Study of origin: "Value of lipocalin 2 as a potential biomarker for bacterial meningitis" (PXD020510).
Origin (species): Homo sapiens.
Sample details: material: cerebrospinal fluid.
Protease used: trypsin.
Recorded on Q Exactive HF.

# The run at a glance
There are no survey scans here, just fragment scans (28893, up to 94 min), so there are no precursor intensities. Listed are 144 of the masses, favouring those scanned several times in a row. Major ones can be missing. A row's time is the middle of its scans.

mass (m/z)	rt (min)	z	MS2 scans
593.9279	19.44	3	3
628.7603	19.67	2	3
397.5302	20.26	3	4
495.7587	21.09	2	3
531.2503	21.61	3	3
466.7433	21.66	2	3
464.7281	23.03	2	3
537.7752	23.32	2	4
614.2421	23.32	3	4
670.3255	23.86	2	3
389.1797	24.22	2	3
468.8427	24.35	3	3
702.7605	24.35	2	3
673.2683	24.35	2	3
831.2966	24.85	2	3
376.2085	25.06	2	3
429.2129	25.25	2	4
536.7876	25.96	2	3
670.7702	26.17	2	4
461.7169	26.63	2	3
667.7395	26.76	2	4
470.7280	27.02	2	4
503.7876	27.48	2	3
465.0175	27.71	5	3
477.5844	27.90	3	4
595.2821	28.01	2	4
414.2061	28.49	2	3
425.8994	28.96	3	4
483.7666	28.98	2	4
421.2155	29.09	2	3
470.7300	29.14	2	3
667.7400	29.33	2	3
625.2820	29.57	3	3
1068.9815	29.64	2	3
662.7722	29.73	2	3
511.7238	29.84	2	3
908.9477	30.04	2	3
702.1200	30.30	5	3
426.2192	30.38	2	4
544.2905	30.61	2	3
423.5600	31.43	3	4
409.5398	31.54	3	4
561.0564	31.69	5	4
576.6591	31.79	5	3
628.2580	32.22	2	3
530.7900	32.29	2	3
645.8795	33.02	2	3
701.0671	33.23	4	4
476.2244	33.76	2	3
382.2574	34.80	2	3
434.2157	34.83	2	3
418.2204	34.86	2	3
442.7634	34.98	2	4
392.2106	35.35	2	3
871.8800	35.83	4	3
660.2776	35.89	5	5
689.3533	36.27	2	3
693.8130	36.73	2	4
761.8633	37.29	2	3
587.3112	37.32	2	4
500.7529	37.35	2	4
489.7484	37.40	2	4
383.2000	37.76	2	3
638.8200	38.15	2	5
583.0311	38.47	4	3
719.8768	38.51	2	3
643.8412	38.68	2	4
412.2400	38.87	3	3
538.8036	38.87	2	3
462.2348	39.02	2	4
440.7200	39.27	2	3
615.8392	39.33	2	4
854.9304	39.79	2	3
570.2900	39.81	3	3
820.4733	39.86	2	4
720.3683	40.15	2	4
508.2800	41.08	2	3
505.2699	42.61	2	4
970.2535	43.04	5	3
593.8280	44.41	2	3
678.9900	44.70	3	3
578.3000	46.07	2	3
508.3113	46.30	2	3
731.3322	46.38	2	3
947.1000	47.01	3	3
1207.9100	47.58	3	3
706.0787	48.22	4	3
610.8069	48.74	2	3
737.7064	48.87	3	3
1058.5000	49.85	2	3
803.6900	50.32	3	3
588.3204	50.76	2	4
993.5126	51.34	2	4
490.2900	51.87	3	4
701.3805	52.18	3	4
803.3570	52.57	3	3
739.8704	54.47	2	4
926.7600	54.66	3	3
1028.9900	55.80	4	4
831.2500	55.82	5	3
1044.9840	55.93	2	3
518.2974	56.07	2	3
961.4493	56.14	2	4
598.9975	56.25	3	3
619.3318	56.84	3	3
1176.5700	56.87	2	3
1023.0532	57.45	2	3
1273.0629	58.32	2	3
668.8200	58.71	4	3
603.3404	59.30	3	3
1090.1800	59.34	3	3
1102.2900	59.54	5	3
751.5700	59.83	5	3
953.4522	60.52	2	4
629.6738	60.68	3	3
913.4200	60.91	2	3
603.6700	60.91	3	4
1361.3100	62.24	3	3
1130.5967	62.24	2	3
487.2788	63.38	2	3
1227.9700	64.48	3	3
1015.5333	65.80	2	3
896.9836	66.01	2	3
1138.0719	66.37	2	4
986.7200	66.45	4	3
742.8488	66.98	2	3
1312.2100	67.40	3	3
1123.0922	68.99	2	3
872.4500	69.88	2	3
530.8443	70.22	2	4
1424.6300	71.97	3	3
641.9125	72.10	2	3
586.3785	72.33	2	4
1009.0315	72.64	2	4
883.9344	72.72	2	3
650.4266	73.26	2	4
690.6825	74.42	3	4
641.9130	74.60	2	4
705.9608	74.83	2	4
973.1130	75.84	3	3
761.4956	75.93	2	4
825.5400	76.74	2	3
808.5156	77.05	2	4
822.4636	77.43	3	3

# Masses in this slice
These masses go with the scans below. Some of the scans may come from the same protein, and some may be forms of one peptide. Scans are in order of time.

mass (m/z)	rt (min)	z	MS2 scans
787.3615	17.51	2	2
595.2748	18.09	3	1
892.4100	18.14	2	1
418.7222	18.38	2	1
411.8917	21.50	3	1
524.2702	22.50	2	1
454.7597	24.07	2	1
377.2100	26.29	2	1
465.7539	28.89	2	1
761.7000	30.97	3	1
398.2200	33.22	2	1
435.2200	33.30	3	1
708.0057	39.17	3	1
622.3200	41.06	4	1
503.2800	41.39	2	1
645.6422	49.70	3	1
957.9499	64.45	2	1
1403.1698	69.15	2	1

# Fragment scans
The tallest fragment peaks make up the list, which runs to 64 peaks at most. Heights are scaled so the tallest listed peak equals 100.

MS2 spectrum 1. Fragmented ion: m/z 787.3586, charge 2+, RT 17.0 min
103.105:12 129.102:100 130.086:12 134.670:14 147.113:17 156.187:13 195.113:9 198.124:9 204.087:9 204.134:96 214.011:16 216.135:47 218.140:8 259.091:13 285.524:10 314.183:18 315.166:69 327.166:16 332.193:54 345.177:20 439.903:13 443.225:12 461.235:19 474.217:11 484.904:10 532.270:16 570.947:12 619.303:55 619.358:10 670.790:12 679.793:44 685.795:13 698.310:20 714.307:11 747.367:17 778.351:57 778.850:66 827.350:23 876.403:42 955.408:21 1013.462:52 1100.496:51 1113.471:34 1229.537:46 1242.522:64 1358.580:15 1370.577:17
Leading candidate: SKEESHEQSAEQGK
Estimated confidence: 99%
Lower-ranked matches: n/a
Source protein: SPARC-like protein 1 (SPARCL1, Q14515)
Fragment assignments: y1 at 147.11; y2 at 204.13; y3 at 332.19; y4 at 461.24; y5 at 532.27; y6 at 619.30; y7 at 747.37; y8 at 876.40; y9 at 1013.46; y10 at 1100.50; y11 at 1229.54; y12 at 1358.58; y12^2 at 679.79; b2 at 216.14; b3 at 345.18; b4 at 474.22; b6 at 698.31; b7 at 827.35; b8 at 955.41; b10 at 1113.47; b11 at 1242.52; b12 at 1370.58; b12^2 at 685.80; b13^2 at 714.31; y1-H2O at 129.10; y1-NH3 at 130.09; y3-H2O at 314.18; y3-NH3 at 315.17; y4-H2O at 443.23; y12-H2O^2 at 670.79; b2-H2O at 198.12; b3-H2O at 327.17; precursor-H2O^2 at 778.35; precursor-NH3^2 at 778.85; EE internal at 259.09

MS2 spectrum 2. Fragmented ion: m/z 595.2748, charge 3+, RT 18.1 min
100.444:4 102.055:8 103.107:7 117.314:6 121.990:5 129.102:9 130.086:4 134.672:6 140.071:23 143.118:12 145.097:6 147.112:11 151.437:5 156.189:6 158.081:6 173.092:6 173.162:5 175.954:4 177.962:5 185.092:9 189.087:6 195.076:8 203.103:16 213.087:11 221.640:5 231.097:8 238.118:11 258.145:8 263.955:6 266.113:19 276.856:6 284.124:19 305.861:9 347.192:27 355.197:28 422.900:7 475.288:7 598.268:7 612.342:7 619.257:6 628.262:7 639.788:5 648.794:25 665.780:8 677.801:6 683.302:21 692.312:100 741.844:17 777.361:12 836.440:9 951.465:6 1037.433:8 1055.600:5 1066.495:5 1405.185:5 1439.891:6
Leading candidate: ETAVSTEDDSHHKAEK
Estimated confidence: 99%
Lower-ranked matches: n/a
Source protein: SPARC-like protein 1 (SPARCL1, Q14515)
Fragment assignments: y1 at 147.11; y3 at 347.19; y4 at 475.29; y5 at 612.34; y7 at 836.44; y8 at 951.47; y9 at 1066.50; y10^2 at 598.27; y11^2 at 648.79; y12^2 at 692.31; y13^2 at 741.84; y14^2 at 777.36; b2 at 231.10; y1-H2O at 129.10; y1-NH3 at 130.09; y2-H2O at 258.15; y11-H2O^2 at 639.79; y12-H2O^2 at 683.30; b2-H2O at 213.09; b3-H2O at 284.12; a1 at 102.06; a2 at 203.10; TA-CO internal at 145.10; TA internal at 173.09; ST internal at 189.09

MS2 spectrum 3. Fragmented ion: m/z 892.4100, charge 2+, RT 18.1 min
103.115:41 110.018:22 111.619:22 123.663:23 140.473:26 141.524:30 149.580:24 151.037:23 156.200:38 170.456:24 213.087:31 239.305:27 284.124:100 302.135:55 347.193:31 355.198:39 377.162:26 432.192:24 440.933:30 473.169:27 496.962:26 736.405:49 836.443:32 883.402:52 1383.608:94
Leading candidate: ETAVSTEDDSHHKAEK
Estimated confidence: 90%
Lower-ranked matches: n/a
Source protein: SPARC-like protein 1 (SPARCL1, Q14515)
Fragment assignments: y3 at 347.19; y7 at 836.44; y12 at 1383.61; b3 at 302.14; b2-H2O at 213.09; b3-H2O at 284.12; precursor-H2O^2 at 883.40

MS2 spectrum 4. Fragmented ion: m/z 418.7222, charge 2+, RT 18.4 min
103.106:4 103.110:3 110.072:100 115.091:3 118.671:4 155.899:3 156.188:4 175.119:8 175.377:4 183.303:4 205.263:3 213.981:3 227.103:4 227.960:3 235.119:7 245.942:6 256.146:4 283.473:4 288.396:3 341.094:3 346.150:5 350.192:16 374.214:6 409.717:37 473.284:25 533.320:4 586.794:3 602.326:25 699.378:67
Leading candidate: HPEVAQR
Estimated confidence: 99%
Lower-ranked matches: n/a
Source protein: Semaphorin-7A (SEMA7A, O75326)
Fragment assignments: y1 at 175.12; y3 at 374.21; y4 at 473.28; y5 at 602.33; y6 at 699.38; y6^2 at 350.19; b2 at 235.12; b3-H2O at 346.15; precursor-H2O^2 at 409.72; PE internal at 227.10; immonium H at 110.07

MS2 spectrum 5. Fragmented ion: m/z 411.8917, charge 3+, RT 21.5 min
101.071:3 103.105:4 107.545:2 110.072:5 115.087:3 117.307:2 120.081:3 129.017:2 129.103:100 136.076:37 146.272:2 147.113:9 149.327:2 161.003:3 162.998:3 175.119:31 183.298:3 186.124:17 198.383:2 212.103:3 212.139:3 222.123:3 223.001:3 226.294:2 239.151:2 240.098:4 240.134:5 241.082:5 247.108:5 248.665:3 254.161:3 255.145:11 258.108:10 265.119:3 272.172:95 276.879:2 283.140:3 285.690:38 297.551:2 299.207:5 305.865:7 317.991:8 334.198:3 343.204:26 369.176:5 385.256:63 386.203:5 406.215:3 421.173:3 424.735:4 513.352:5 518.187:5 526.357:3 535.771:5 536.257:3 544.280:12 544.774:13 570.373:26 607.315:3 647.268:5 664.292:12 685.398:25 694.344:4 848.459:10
Leading candidate: KQEYN(deam)GKIPR
Estimated confidence: 99%
Lower-ranked matches: n/a
Source protein: Semaphorin-7A (SEMA7A, O75326)
Fragment assignments: y1 at 175.12; y2 at 272.17; y3 at 385.26; y4 at 513.35; y5 at 570.37; y5^2 at 285.69; y6 at 685.40; y6^2 at 343.20; y7 at 848.46; y7^2 at 424.74; b3 at 386.20; b5 at 664.29; y2-H2O at 254.16; y2-NH3 at 255.15; y4-NH3^2 at 248.67; y9-H2O^2 at 544.28; y9-NH3^2 at 544.77; b2-H2O at 239.15; b2-NH3 at 240.13; b2-H2O^2 at 120.08; b3-NH3 at 369.18; b5-NH3 at 647.27; precursor-NH3^3 at 406.22; GK internal at 186.12; QE-H2O internal at 240.10; QE internal at 258.11; GKI internal at 299.21; QEY internal at 421.17; immonium Q at 101.07; immonium Y at 136.08

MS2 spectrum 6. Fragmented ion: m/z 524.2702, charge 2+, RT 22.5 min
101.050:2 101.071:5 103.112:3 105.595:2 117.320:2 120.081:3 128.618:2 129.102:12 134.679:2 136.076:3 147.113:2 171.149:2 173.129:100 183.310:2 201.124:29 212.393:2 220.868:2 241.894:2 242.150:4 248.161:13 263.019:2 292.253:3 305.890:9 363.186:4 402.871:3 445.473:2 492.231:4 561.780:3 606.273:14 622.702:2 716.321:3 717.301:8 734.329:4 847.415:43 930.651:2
Leading candidate: TVLQNEDTK
Estimated confidence: 99%
Lower-ranked matches: n/a
Source protein: Ceruloplasmin (CP, P00450)
Fragment assignments: y1 at 147.11; y2 at 248.16; y3 at 363.19; y4 at 492.23; y5 at 606.27; y6 at 734.33; y7 at 847.42; b2 at 201.12; y1-H2O at 129.10; y6-H2O at 716.32; y6-NH3 at 717.30; a2 at 173.13; LQ internal at 242.15; immonium Q at 101.07

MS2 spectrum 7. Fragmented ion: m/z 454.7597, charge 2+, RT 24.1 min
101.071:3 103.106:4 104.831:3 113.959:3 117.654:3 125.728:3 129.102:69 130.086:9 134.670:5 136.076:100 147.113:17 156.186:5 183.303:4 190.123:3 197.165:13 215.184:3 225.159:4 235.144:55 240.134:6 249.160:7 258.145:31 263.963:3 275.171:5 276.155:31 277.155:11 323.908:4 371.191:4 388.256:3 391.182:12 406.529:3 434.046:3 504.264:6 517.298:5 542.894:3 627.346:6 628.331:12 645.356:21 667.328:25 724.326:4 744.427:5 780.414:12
Leading candidate: KIYLDEK
Estimated confidence: 99%
Lower-ranked matches: n/a
Source protein: SPARC-like protein 1 (SPARCL1, Q14515)
Fragment assignments: y1 at 147.11; y2 at 276.16; y3 at 391.18; y4 at 504.26; y5 at 667.33; y6 at 780.41; y1-H2O at 129.10; y1-NH3 at 130.09; y2-H2O at 258.15; b2-NH3 at 225.16; IY-CO internal at 249.16; IY internal at 277.16; immonium Y at 136.08
Looks chimeric with: YVQELQK/2 at m/z 454.25, with y2 at 275.17; y3 at 388.26; y4 at 517.30; y5 at 645.36; y6 at 744.43

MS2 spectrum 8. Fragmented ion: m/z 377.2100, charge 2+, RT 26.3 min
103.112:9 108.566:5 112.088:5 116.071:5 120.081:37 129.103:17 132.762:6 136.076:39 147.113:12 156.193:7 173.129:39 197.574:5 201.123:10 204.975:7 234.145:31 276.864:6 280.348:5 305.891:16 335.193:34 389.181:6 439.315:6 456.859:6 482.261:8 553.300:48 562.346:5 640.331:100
Leading candidate: LSAFTSK
Estimated confidence: 99%
Lower-ranked matches: n/a
Source protein: Thy-1 membrane glycoprotein (THY1, P04216)
Fragment assignments: y1 at 147.11; y2 at 234.15; y3 at 335.19; y4 at 482.26; y5 at 553.30; y6 at 640.33; b2 at 201.12; y1-H2O at 129.10; a2 at 173.13; immonium F at 120.08

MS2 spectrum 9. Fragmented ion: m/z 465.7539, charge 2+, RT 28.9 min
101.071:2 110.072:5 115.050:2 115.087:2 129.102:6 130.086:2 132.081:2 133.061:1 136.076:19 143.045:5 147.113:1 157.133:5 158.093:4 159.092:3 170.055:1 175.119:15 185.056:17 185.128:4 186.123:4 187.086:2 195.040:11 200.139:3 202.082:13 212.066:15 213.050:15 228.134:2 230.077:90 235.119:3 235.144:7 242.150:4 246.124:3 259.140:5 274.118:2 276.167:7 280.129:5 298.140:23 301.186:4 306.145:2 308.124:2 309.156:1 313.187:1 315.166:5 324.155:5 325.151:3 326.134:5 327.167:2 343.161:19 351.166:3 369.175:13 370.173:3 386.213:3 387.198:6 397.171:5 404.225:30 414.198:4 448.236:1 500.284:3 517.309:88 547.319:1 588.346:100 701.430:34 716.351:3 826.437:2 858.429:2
Leading candidate: DNLAIQTR
Estimated confidence: 99%
Lower-ranked matches: n/a
Source protein: Insulin-like growth factor-binding protein 7 (IGFBP7, Q16270)
Fragment assignments: y1 at 175.12; y2 at 276.17; y3 at 404.23; y4 at 517.31; y5 at 588.35; y6 at 701.43; b2 at 230.08; b3 at 343.16; b4 at 414.20; y1-NH3 at 158.09; y2-NH3 at 259.14; y3-H2O at 386.21; y3-NH3 at 387.20; y4-NH3 at 500.28; b2-H2O at 212.07; b2-NH3 at 213.05; b3-H2O at 325.15; b3-NH3 at 326.13; b4-NH3 at 397.17; a2 at 202.08; a3 at 315.17; LA-CO internal at 157.13; LA internal at 185.13; NL-CO internal at 200.14; NL internal at 228.13; IQ internal at 242.15; AIQ internal at 313.19; immonium Q at 101.07

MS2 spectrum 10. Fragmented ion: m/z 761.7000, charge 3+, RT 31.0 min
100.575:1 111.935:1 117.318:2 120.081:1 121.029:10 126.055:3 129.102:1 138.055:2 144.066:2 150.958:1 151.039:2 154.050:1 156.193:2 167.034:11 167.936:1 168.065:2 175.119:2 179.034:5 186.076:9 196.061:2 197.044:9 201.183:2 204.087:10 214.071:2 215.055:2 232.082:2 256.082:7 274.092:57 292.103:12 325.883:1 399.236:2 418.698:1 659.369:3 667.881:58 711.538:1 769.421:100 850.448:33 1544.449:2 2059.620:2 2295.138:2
Leading candidate: no peptide assigned

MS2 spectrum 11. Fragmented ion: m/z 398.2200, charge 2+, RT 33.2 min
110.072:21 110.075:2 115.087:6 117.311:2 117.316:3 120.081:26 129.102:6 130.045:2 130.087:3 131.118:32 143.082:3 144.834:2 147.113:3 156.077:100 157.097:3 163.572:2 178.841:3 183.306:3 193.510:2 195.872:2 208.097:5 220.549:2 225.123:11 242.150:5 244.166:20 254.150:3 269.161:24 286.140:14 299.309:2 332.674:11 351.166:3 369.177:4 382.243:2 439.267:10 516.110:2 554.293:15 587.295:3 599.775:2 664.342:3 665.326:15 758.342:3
Leading candidate: LQDGLLH
Estimated confidence: 99%
Lower-ranked matches: n/a
Source protein: Metalloproteinase inhibitor 1 (TIMP1, P01033)
Fragment assignments: y1 at 156.08; y2 at 269.16; y3 at 382.24; y4 at 439.27; y5 at 554.29; b2 at 242.15; y6-H2O at 664.34; y6-NH3 at 665.33; y6-H2O^2 at 332.67; b2-NH3 at 225.12; DGL internal at 286.14; immonium H at 110.07

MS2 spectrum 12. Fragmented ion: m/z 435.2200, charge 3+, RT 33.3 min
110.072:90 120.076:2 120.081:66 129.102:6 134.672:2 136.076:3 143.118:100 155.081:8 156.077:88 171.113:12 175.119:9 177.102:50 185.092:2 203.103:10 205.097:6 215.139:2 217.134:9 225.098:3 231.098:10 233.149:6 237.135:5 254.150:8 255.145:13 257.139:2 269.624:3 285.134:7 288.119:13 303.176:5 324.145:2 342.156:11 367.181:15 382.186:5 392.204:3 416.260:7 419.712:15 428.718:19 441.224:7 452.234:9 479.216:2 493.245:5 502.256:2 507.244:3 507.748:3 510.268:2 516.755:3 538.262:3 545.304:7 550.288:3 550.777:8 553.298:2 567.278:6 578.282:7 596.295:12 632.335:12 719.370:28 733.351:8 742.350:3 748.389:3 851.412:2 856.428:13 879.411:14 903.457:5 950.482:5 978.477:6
Leading candidate: GLTEGLHGFHVH
Estimated confidence: 99%
Lower-ranked matches: n/a
Source protein: Superoxide dismutase [Cu-Zn] (SOD1, P00441)
Fragment assignments: y1 at 156.08; y2 at 255.15; y3 at 392.20; y5 at 596.30; y6 at 733.35; y6^2 at 367.18; y8 at 903.46; y8^2 at 452.23; y9^2 at 516.76; y10^2 at 567.28; b2 at 171.11; y2-H2O at 237.14; y9-H2O^2 at 507.75; b3-H2O at 254.15; b6-H2O at 553.30; a2 at 143.12; GF-CO internal at 177.10; TE-CO internal at 203.10; GF internal at 205.10; LT internal at 215.14; TE internal at 231.10; FH-CO internal at 257.14; FH internal at 285.13; TEG internal at 288.12; HGF internal at 342.16; GFHV internal at 441.22; HGFH internal at 479.22; immonium H at 110.07; immonium F at 120.08

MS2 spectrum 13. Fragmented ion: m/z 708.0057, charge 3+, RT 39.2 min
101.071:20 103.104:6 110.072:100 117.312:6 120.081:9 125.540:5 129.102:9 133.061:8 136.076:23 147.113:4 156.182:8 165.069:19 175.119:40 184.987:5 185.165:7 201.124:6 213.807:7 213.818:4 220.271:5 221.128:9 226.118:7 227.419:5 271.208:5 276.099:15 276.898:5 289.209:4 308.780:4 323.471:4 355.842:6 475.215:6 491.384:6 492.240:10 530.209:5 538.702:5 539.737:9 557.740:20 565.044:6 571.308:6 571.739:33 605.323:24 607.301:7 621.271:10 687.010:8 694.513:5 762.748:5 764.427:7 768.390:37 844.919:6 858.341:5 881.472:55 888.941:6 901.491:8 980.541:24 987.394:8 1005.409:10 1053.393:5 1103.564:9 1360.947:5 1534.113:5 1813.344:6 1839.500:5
Leading candidate: M(ox)QASHGETFHVLYLTTDR
Estimated confidence: 99%
Lower-ranked matches: n/a
Source protein: Semaphorin-7A (SEMA7A, O75326)
Fragment assignments: y1 at 175.12; y4 at 492.24; y5 at 605.32; y6 at 768.39; y7 at 881.47; y8 at 980.54; y14^2 at 844.92; b2 at 276.10; b8 at 858.34; b9 at 1005.41; b10^2 at 571.74; b11^2 at 621.27; y4-NH3 at 475.22; b9-H2O at 987.39; immonium Q at 101.07; immonium H at 110.07; immonium F at 120.08; immonium Y at 136.08

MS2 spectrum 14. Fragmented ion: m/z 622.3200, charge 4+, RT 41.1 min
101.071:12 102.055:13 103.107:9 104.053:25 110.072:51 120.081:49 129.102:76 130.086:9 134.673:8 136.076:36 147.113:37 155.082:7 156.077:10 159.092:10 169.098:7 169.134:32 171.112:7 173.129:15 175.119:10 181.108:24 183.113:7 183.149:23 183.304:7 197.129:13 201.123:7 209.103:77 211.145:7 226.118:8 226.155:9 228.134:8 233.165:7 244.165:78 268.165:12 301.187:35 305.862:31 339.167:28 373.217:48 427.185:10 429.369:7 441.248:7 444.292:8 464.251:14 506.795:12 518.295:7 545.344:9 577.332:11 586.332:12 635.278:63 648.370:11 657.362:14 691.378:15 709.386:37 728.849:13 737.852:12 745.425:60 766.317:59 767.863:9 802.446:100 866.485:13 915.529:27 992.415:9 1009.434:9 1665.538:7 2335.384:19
Leading candidate: HAPAEEMPEKPVASPLGPALYGPK
Estimated confidence: 90%
Lower-ranked matches: n/a
Source protein: Proline-rich transmembrane protein 3 (PRRT3, Q5FWE3)
Fragment assignments: y1 at 147.11; y2 at 244.17; y3 at 301.19; y4 at 464.25; y5 at 577.33; y6 at 648.37; y7 at 745.43; y7^2 at 373.22; y8 at 802.45; y9 at 915.53; y10^2 at 506.80; b2 at 209.10; b6 at 635.28; b7 at 766.32; b9 at 992.42; b14^2 at 737.85; y1-H2O at 129.10; y1-NH3 at 130.09; y2-H2O at 226.16; b14-H2O^2 at 728.85; a2 at 181.11; GP internal at 155.08; AP internal at 169.10; PV-CO internal at 169.13; VA internal at 171.11; PL-CO internal at 183.15; PV internal at 197.13; PL internal at 211.15; GPA internal at 226.12; PVA internal at 268.17; PAEE internal at 427.19; immonium E at 102.06; immonium M at 104.05; immonium H at 110.07; immonium Y at 136.08

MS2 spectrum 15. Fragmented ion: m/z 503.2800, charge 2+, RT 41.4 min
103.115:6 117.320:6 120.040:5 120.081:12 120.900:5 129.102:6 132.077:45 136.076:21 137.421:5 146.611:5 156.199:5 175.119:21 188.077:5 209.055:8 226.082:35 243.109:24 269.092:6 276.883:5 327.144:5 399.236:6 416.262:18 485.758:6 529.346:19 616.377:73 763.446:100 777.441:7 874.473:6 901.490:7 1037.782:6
Leading candidate: GQGFSLIQR
Estimated confidence: 50%
Lower-ranked matches: GGQFSLIQR (50%)
Two adjacent residues could be the other way round.
Source protein: Plexin-B2 (PLXNB2, O15031), if the peptide is right
Fragment assignments under the best match: y1 at 175.12; y3 at 416.26; y4 at 529.35; y5 at 616.38; y6 at 763.45; b3 at 243.11; y3-NH3 at 399.24; b3-NH3 at 226.08; immonium F at 120.08

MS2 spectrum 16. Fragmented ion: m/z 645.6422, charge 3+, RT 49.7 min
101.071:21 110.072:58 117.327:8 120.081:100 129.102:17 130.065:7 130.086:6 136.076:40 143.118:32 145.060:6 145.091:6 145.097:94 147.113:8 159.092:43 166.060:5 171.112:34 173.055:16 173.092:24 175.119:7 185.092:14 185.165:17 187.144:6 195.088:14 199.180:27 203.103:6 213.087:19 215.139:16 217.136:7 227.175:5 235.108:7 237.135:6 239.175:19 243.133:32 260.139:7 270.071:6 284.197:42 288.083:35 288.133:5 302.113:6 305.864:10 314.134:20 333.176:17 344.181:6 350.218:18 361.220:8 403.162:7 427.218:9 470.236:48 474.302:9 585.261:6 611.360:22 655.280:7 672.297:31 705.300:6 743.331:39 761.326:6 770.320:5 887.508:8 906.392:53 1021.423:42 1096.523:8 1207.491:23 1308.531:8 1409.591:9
Leading candidate: IGIIETTWDYASDHGEK
Estimated confidence: 99%
Lower-ranked matches: n/a
Source protein: Ceruloplasmin (CP, P00450)
Fragment assignments: y1 at 147.11; y3 at 333.18; y4 at 470.24; y5 at 585.26; y6 at 672.30; y7 at 743.33; y8 at 906.39; y9 at 1021.42; y10 at 1207.49; y11 at 1308.53; y12 at 1409.59; y12^2 at 705.30; b2 at 171.11; b3 at 284.20; y1-H2O at 129.10; y1-NH3 at 130.09; a2 at 143.12; TT-H2O internal at 185.09; HG internal at 195.09; II-CO internal at 199.18; TT internal at 203.10; IE-CO internal at 215.14; II internal at 227.18; YA internal at 235.11; IE internal at 243.13; TW-CO internal at 260.14; TW internal at 288.13; WD internal at 302.11; IET internal at 344.18; TWD internal at 403.16; immonium H at 110.07; immonium Y at 136.08; immonium W at 159.09

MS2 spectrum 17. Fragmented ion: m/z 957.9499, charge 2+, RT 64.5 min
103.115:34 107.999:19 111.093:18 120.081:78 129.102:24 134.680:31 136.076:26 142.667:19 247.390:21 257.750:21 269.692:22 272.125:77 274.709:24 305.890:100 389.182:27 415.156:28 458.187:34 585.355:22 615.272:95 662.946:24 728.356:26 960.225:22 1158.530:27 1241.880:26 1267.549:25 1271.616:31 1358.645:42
Leading candidate: DGVADVSIEDSVISLSGDH
Estimated confidence: 90%
Lower-ranked matches: n/a
Source protein: Superoxide dismutase [Cu-Zn] (SOD1, P00441)
Fragment assignments: y4 at 415.16; y6 at 615.27; y7 at 728.36; y11 at 1158.53; y12 at 1271.62; y13 at 1358.65; b3 at 272.13; b5 at 458.19

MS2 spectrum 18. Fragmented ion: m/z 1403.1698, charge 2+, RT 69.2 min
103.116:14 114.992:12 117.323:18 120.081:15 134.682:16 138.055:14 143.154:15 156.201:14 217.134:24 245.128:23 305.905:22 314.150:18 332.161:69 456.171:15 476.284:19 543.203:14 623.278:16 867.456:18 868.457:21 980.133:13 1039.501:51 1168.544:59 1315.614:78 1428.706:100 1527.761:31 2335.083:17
Leading candidate: GYAPFSPDENSLVLFEGDEVYSTIR
Estimated confidence: 90%
Lower-ranked matches: n/a
Source protein: Semaphorin-7A (SEMA7A, O75326)
Fragment assignments: y4 at 476.28; y7 at 867.46; y9 at 1039.50; y10 at 1168.54; y11 at 1315.61; y12 at 1428.71; y13 at 1527.76; b6 at 623.28; PF-CO internal at 217.13; PF internal at 245.13; YAP internal at 332.16; PDEN internal at 456.17; PDENS internal at 543.20; immonium F at 120.08

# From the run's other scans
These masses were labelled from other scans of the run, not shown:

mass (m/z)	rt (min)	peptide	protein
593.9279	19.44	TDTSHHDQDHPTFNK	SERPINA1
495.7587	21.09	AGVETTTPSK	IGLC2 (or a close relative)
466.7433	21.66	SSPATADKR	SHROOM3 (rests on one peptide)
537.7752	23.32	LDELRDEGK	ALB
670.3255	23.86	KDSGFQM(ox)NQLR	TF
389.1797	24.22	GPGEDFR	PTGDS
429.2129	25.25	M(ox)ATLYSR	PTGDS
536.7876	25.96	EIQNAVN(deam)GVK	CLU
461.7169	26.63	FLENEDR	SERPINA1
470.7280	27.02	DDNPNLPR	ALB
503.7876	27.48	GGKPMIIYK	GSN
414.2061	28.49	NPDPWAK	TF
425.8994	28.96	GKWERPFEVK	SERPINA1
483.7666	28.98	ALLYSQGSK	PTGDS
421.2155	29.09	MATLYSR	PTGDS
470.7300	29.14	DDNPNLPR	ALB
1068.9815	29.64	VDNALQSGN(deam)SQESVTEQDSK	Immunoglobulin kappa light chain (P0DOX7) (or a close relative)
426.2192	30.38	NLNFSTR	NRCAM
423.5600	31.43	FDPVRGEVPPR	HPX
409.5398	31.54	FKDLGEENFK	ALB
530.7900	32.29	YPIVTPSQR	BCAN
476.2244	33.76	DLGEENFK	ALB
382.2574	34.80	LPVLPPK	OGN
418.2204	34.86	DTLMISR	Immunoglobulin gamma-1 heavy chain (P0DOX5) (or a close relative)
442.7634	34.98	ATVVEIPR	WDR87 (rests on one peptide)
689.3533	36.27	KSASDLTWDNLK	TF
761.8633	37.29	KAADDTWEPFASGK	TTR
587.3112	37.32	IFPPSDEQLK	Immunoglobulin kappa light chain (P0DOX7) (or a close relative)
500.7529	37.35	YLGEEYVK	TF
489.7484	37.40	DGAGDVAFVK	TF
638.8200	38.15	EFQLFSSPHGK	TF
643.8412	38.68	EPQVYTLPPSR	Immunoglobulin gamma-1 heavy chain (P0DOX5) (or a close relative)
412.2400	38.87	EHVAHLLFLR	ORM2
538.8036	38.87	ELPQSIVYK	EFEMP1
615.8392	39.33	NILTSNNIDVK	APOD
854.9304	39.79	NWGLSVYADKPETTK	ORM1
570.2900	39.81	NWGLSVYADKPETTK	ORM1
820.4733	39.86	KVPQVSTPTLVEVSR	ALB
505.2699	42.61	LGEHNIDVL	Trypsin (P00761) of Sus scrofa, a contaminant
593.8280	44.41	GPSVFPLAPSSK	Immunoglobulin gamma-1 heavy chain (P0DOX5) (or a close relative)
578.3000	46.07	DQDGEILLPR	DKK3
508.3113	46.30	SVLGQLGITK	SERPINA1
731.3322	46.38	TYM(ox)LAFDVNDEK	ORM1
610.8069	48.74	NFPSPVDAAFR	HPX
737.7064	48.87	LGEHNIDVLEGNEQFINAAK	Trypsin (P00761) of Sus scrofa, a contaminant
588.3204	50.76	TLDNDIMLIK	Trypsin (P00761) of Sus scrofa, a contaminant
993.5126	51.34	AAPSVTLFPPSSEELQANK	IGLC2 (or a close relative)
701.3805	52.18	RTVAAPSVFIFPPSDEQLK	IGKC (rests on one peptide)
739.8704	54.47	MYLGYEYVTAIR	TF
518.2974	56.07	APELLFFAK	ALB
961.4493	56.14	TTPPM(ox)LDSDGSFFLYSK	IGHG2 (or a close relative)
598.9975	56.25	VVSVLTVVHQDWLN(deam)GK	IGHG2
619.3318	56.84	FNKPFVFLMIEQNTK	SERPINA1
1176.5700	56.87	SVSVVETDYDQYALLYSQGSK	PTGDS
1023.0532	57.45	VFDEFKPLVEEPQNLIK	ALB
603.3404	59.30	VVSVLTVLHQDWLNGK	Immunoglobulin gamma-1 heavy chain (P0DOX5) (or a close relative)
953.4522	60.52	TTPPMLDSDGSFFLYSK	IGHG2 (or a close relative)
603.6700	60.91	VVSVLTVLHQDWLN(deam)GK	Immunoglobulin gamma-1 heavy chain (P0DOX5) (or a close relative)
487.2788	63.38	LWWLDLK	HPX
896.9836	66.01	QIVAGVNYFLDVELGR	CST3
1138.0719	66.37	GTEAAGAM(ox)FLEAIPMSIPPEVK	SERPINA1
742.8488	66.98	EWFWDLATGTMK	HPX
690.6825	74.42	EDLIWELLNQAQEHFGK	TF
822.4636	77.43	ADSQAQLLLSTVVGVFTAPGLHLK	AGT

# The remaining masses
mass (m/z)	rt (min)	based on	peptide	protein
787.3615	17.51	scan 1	SKEESHEQSAEQGK	SPARCL1
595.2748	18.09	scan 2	ETAVSTEDDSHHKAEK	SPARCL1
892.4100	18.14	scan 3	ETAVSTEDDSHHKAEK	SPARCL1
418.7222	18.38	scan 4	HPEVAQR	SEMA7A
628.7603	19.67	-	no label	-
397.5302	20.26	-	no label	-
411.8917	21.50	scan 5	KQEYN(deam)GKIPR	SEMA7A
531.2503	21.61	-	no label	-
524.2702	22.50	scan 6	TVLQNEDTK	CP
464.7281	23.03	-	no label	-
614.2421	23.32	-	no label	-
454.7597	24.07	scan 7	KIYLDEK	SPARCL1
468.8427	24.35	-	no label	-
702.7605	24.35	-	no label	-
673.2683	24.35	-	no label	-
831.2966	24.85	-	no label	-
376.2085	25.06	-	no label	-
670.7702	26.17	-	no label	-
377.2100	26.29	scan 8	LSAFTSK	THY1
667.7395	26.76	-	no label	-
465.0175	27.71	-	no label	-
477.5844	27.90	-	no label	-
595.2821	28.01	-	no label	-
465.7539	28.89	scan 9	DNLAIQTR	IGFBP7
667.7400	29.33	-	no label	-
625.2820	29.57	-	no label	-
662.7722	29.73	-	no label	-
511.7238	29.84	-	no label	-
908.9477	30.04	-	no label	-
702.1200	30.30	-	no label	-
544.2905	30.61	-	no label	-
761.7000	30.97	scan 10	no label	-
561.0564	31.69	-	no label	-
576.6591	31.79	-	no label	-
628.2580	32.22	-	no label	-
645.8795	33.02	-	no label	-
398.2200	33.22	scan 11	LQDGLLH	TIMP1
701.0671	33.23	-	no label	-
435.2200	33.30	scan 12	GLTEGLHGFHVH	SOD1
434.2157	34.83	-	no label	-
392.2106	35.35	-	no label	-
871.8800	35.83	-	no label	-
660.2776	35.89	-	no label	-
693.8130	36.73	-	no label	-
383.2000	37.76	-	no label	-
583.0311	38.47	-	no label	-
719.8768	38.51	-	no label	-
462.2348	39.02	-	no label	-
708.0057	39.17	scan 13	M(ox)QASHGETFHVLYLTTDR	SEMA7A
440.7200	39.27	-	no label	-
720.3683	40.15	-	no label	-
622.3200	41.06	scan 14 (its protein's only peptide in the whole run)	HAPAEEMPEKPVASPLGPALYGPK	PRRT3 (rests on one peptide)
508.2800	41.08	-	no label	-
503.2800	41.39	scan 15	GQGFSLIQR (uncertain)	PLXNB2, if the peptide is right
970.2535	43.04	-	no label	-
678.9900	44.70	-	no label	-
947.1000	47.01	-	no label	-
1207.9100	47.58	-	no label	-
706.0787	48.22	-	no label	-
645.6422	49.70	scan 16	IGIIETTWDYASDHGEK	CP
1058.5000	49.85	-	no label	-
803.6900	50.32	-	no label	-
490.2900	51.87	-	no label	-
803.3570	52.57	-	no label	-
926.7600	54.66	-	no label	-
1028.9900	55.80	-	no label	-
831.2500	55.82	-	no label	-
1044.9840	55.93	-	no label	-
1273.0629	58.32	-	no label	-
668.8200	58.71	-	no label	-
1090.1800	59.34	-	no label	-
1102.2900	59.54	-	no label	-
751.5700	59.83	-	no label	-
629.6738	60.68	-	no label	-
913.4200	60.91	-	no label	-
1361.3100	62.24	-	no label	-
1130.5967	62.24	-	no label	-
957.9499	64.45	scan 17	DGVADVSIEDSVISLSGDH	SOD1
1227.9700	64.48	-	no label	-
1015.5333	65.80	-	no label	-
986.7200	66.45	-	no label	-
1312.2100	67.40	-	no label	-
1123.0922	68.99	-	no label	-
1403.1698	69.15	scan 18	GYAPFSPDENSLVLFEGDEVYSTIR	SEMA7A
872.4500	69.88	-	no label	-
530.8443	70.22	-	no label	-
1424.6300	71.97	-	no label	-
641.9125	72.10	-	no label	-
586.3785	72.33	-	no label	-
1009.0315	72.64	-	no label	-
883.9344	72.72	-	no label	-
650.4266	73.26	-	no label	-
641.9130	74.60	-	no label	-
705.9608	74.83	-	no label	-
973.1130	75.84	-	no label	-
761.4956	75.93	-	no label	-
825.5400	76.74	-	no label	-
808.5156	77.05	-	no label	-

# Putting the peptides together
- Scans 1, 2, 3 and 7: 3 peptides of SPARC-like protein 1 (SPARCL1, Q14515). These scans cover residues 55-70, 76-89 and 559-565 of its 664 residues.
- Scans 4, 5, 13 and 18: 4 peptides of Semaphorin-7A (SEMA7A, O75326). These scans cover residues 168-202, 384-390 and 416-433 of its 666 residues.
- Scans 6 and 16: 2 peptides of Ceruloplasmin (CP, P00450). These scans cover residues 26-42 and 1055-1063 of its 1065 residues.
- Scans 12 and 17: 2 peptides of Superoxide dismutase [Cu-Zn] (SOD1, P00441). These scans cover residues 38-49 and 93-111 of its 154 residues.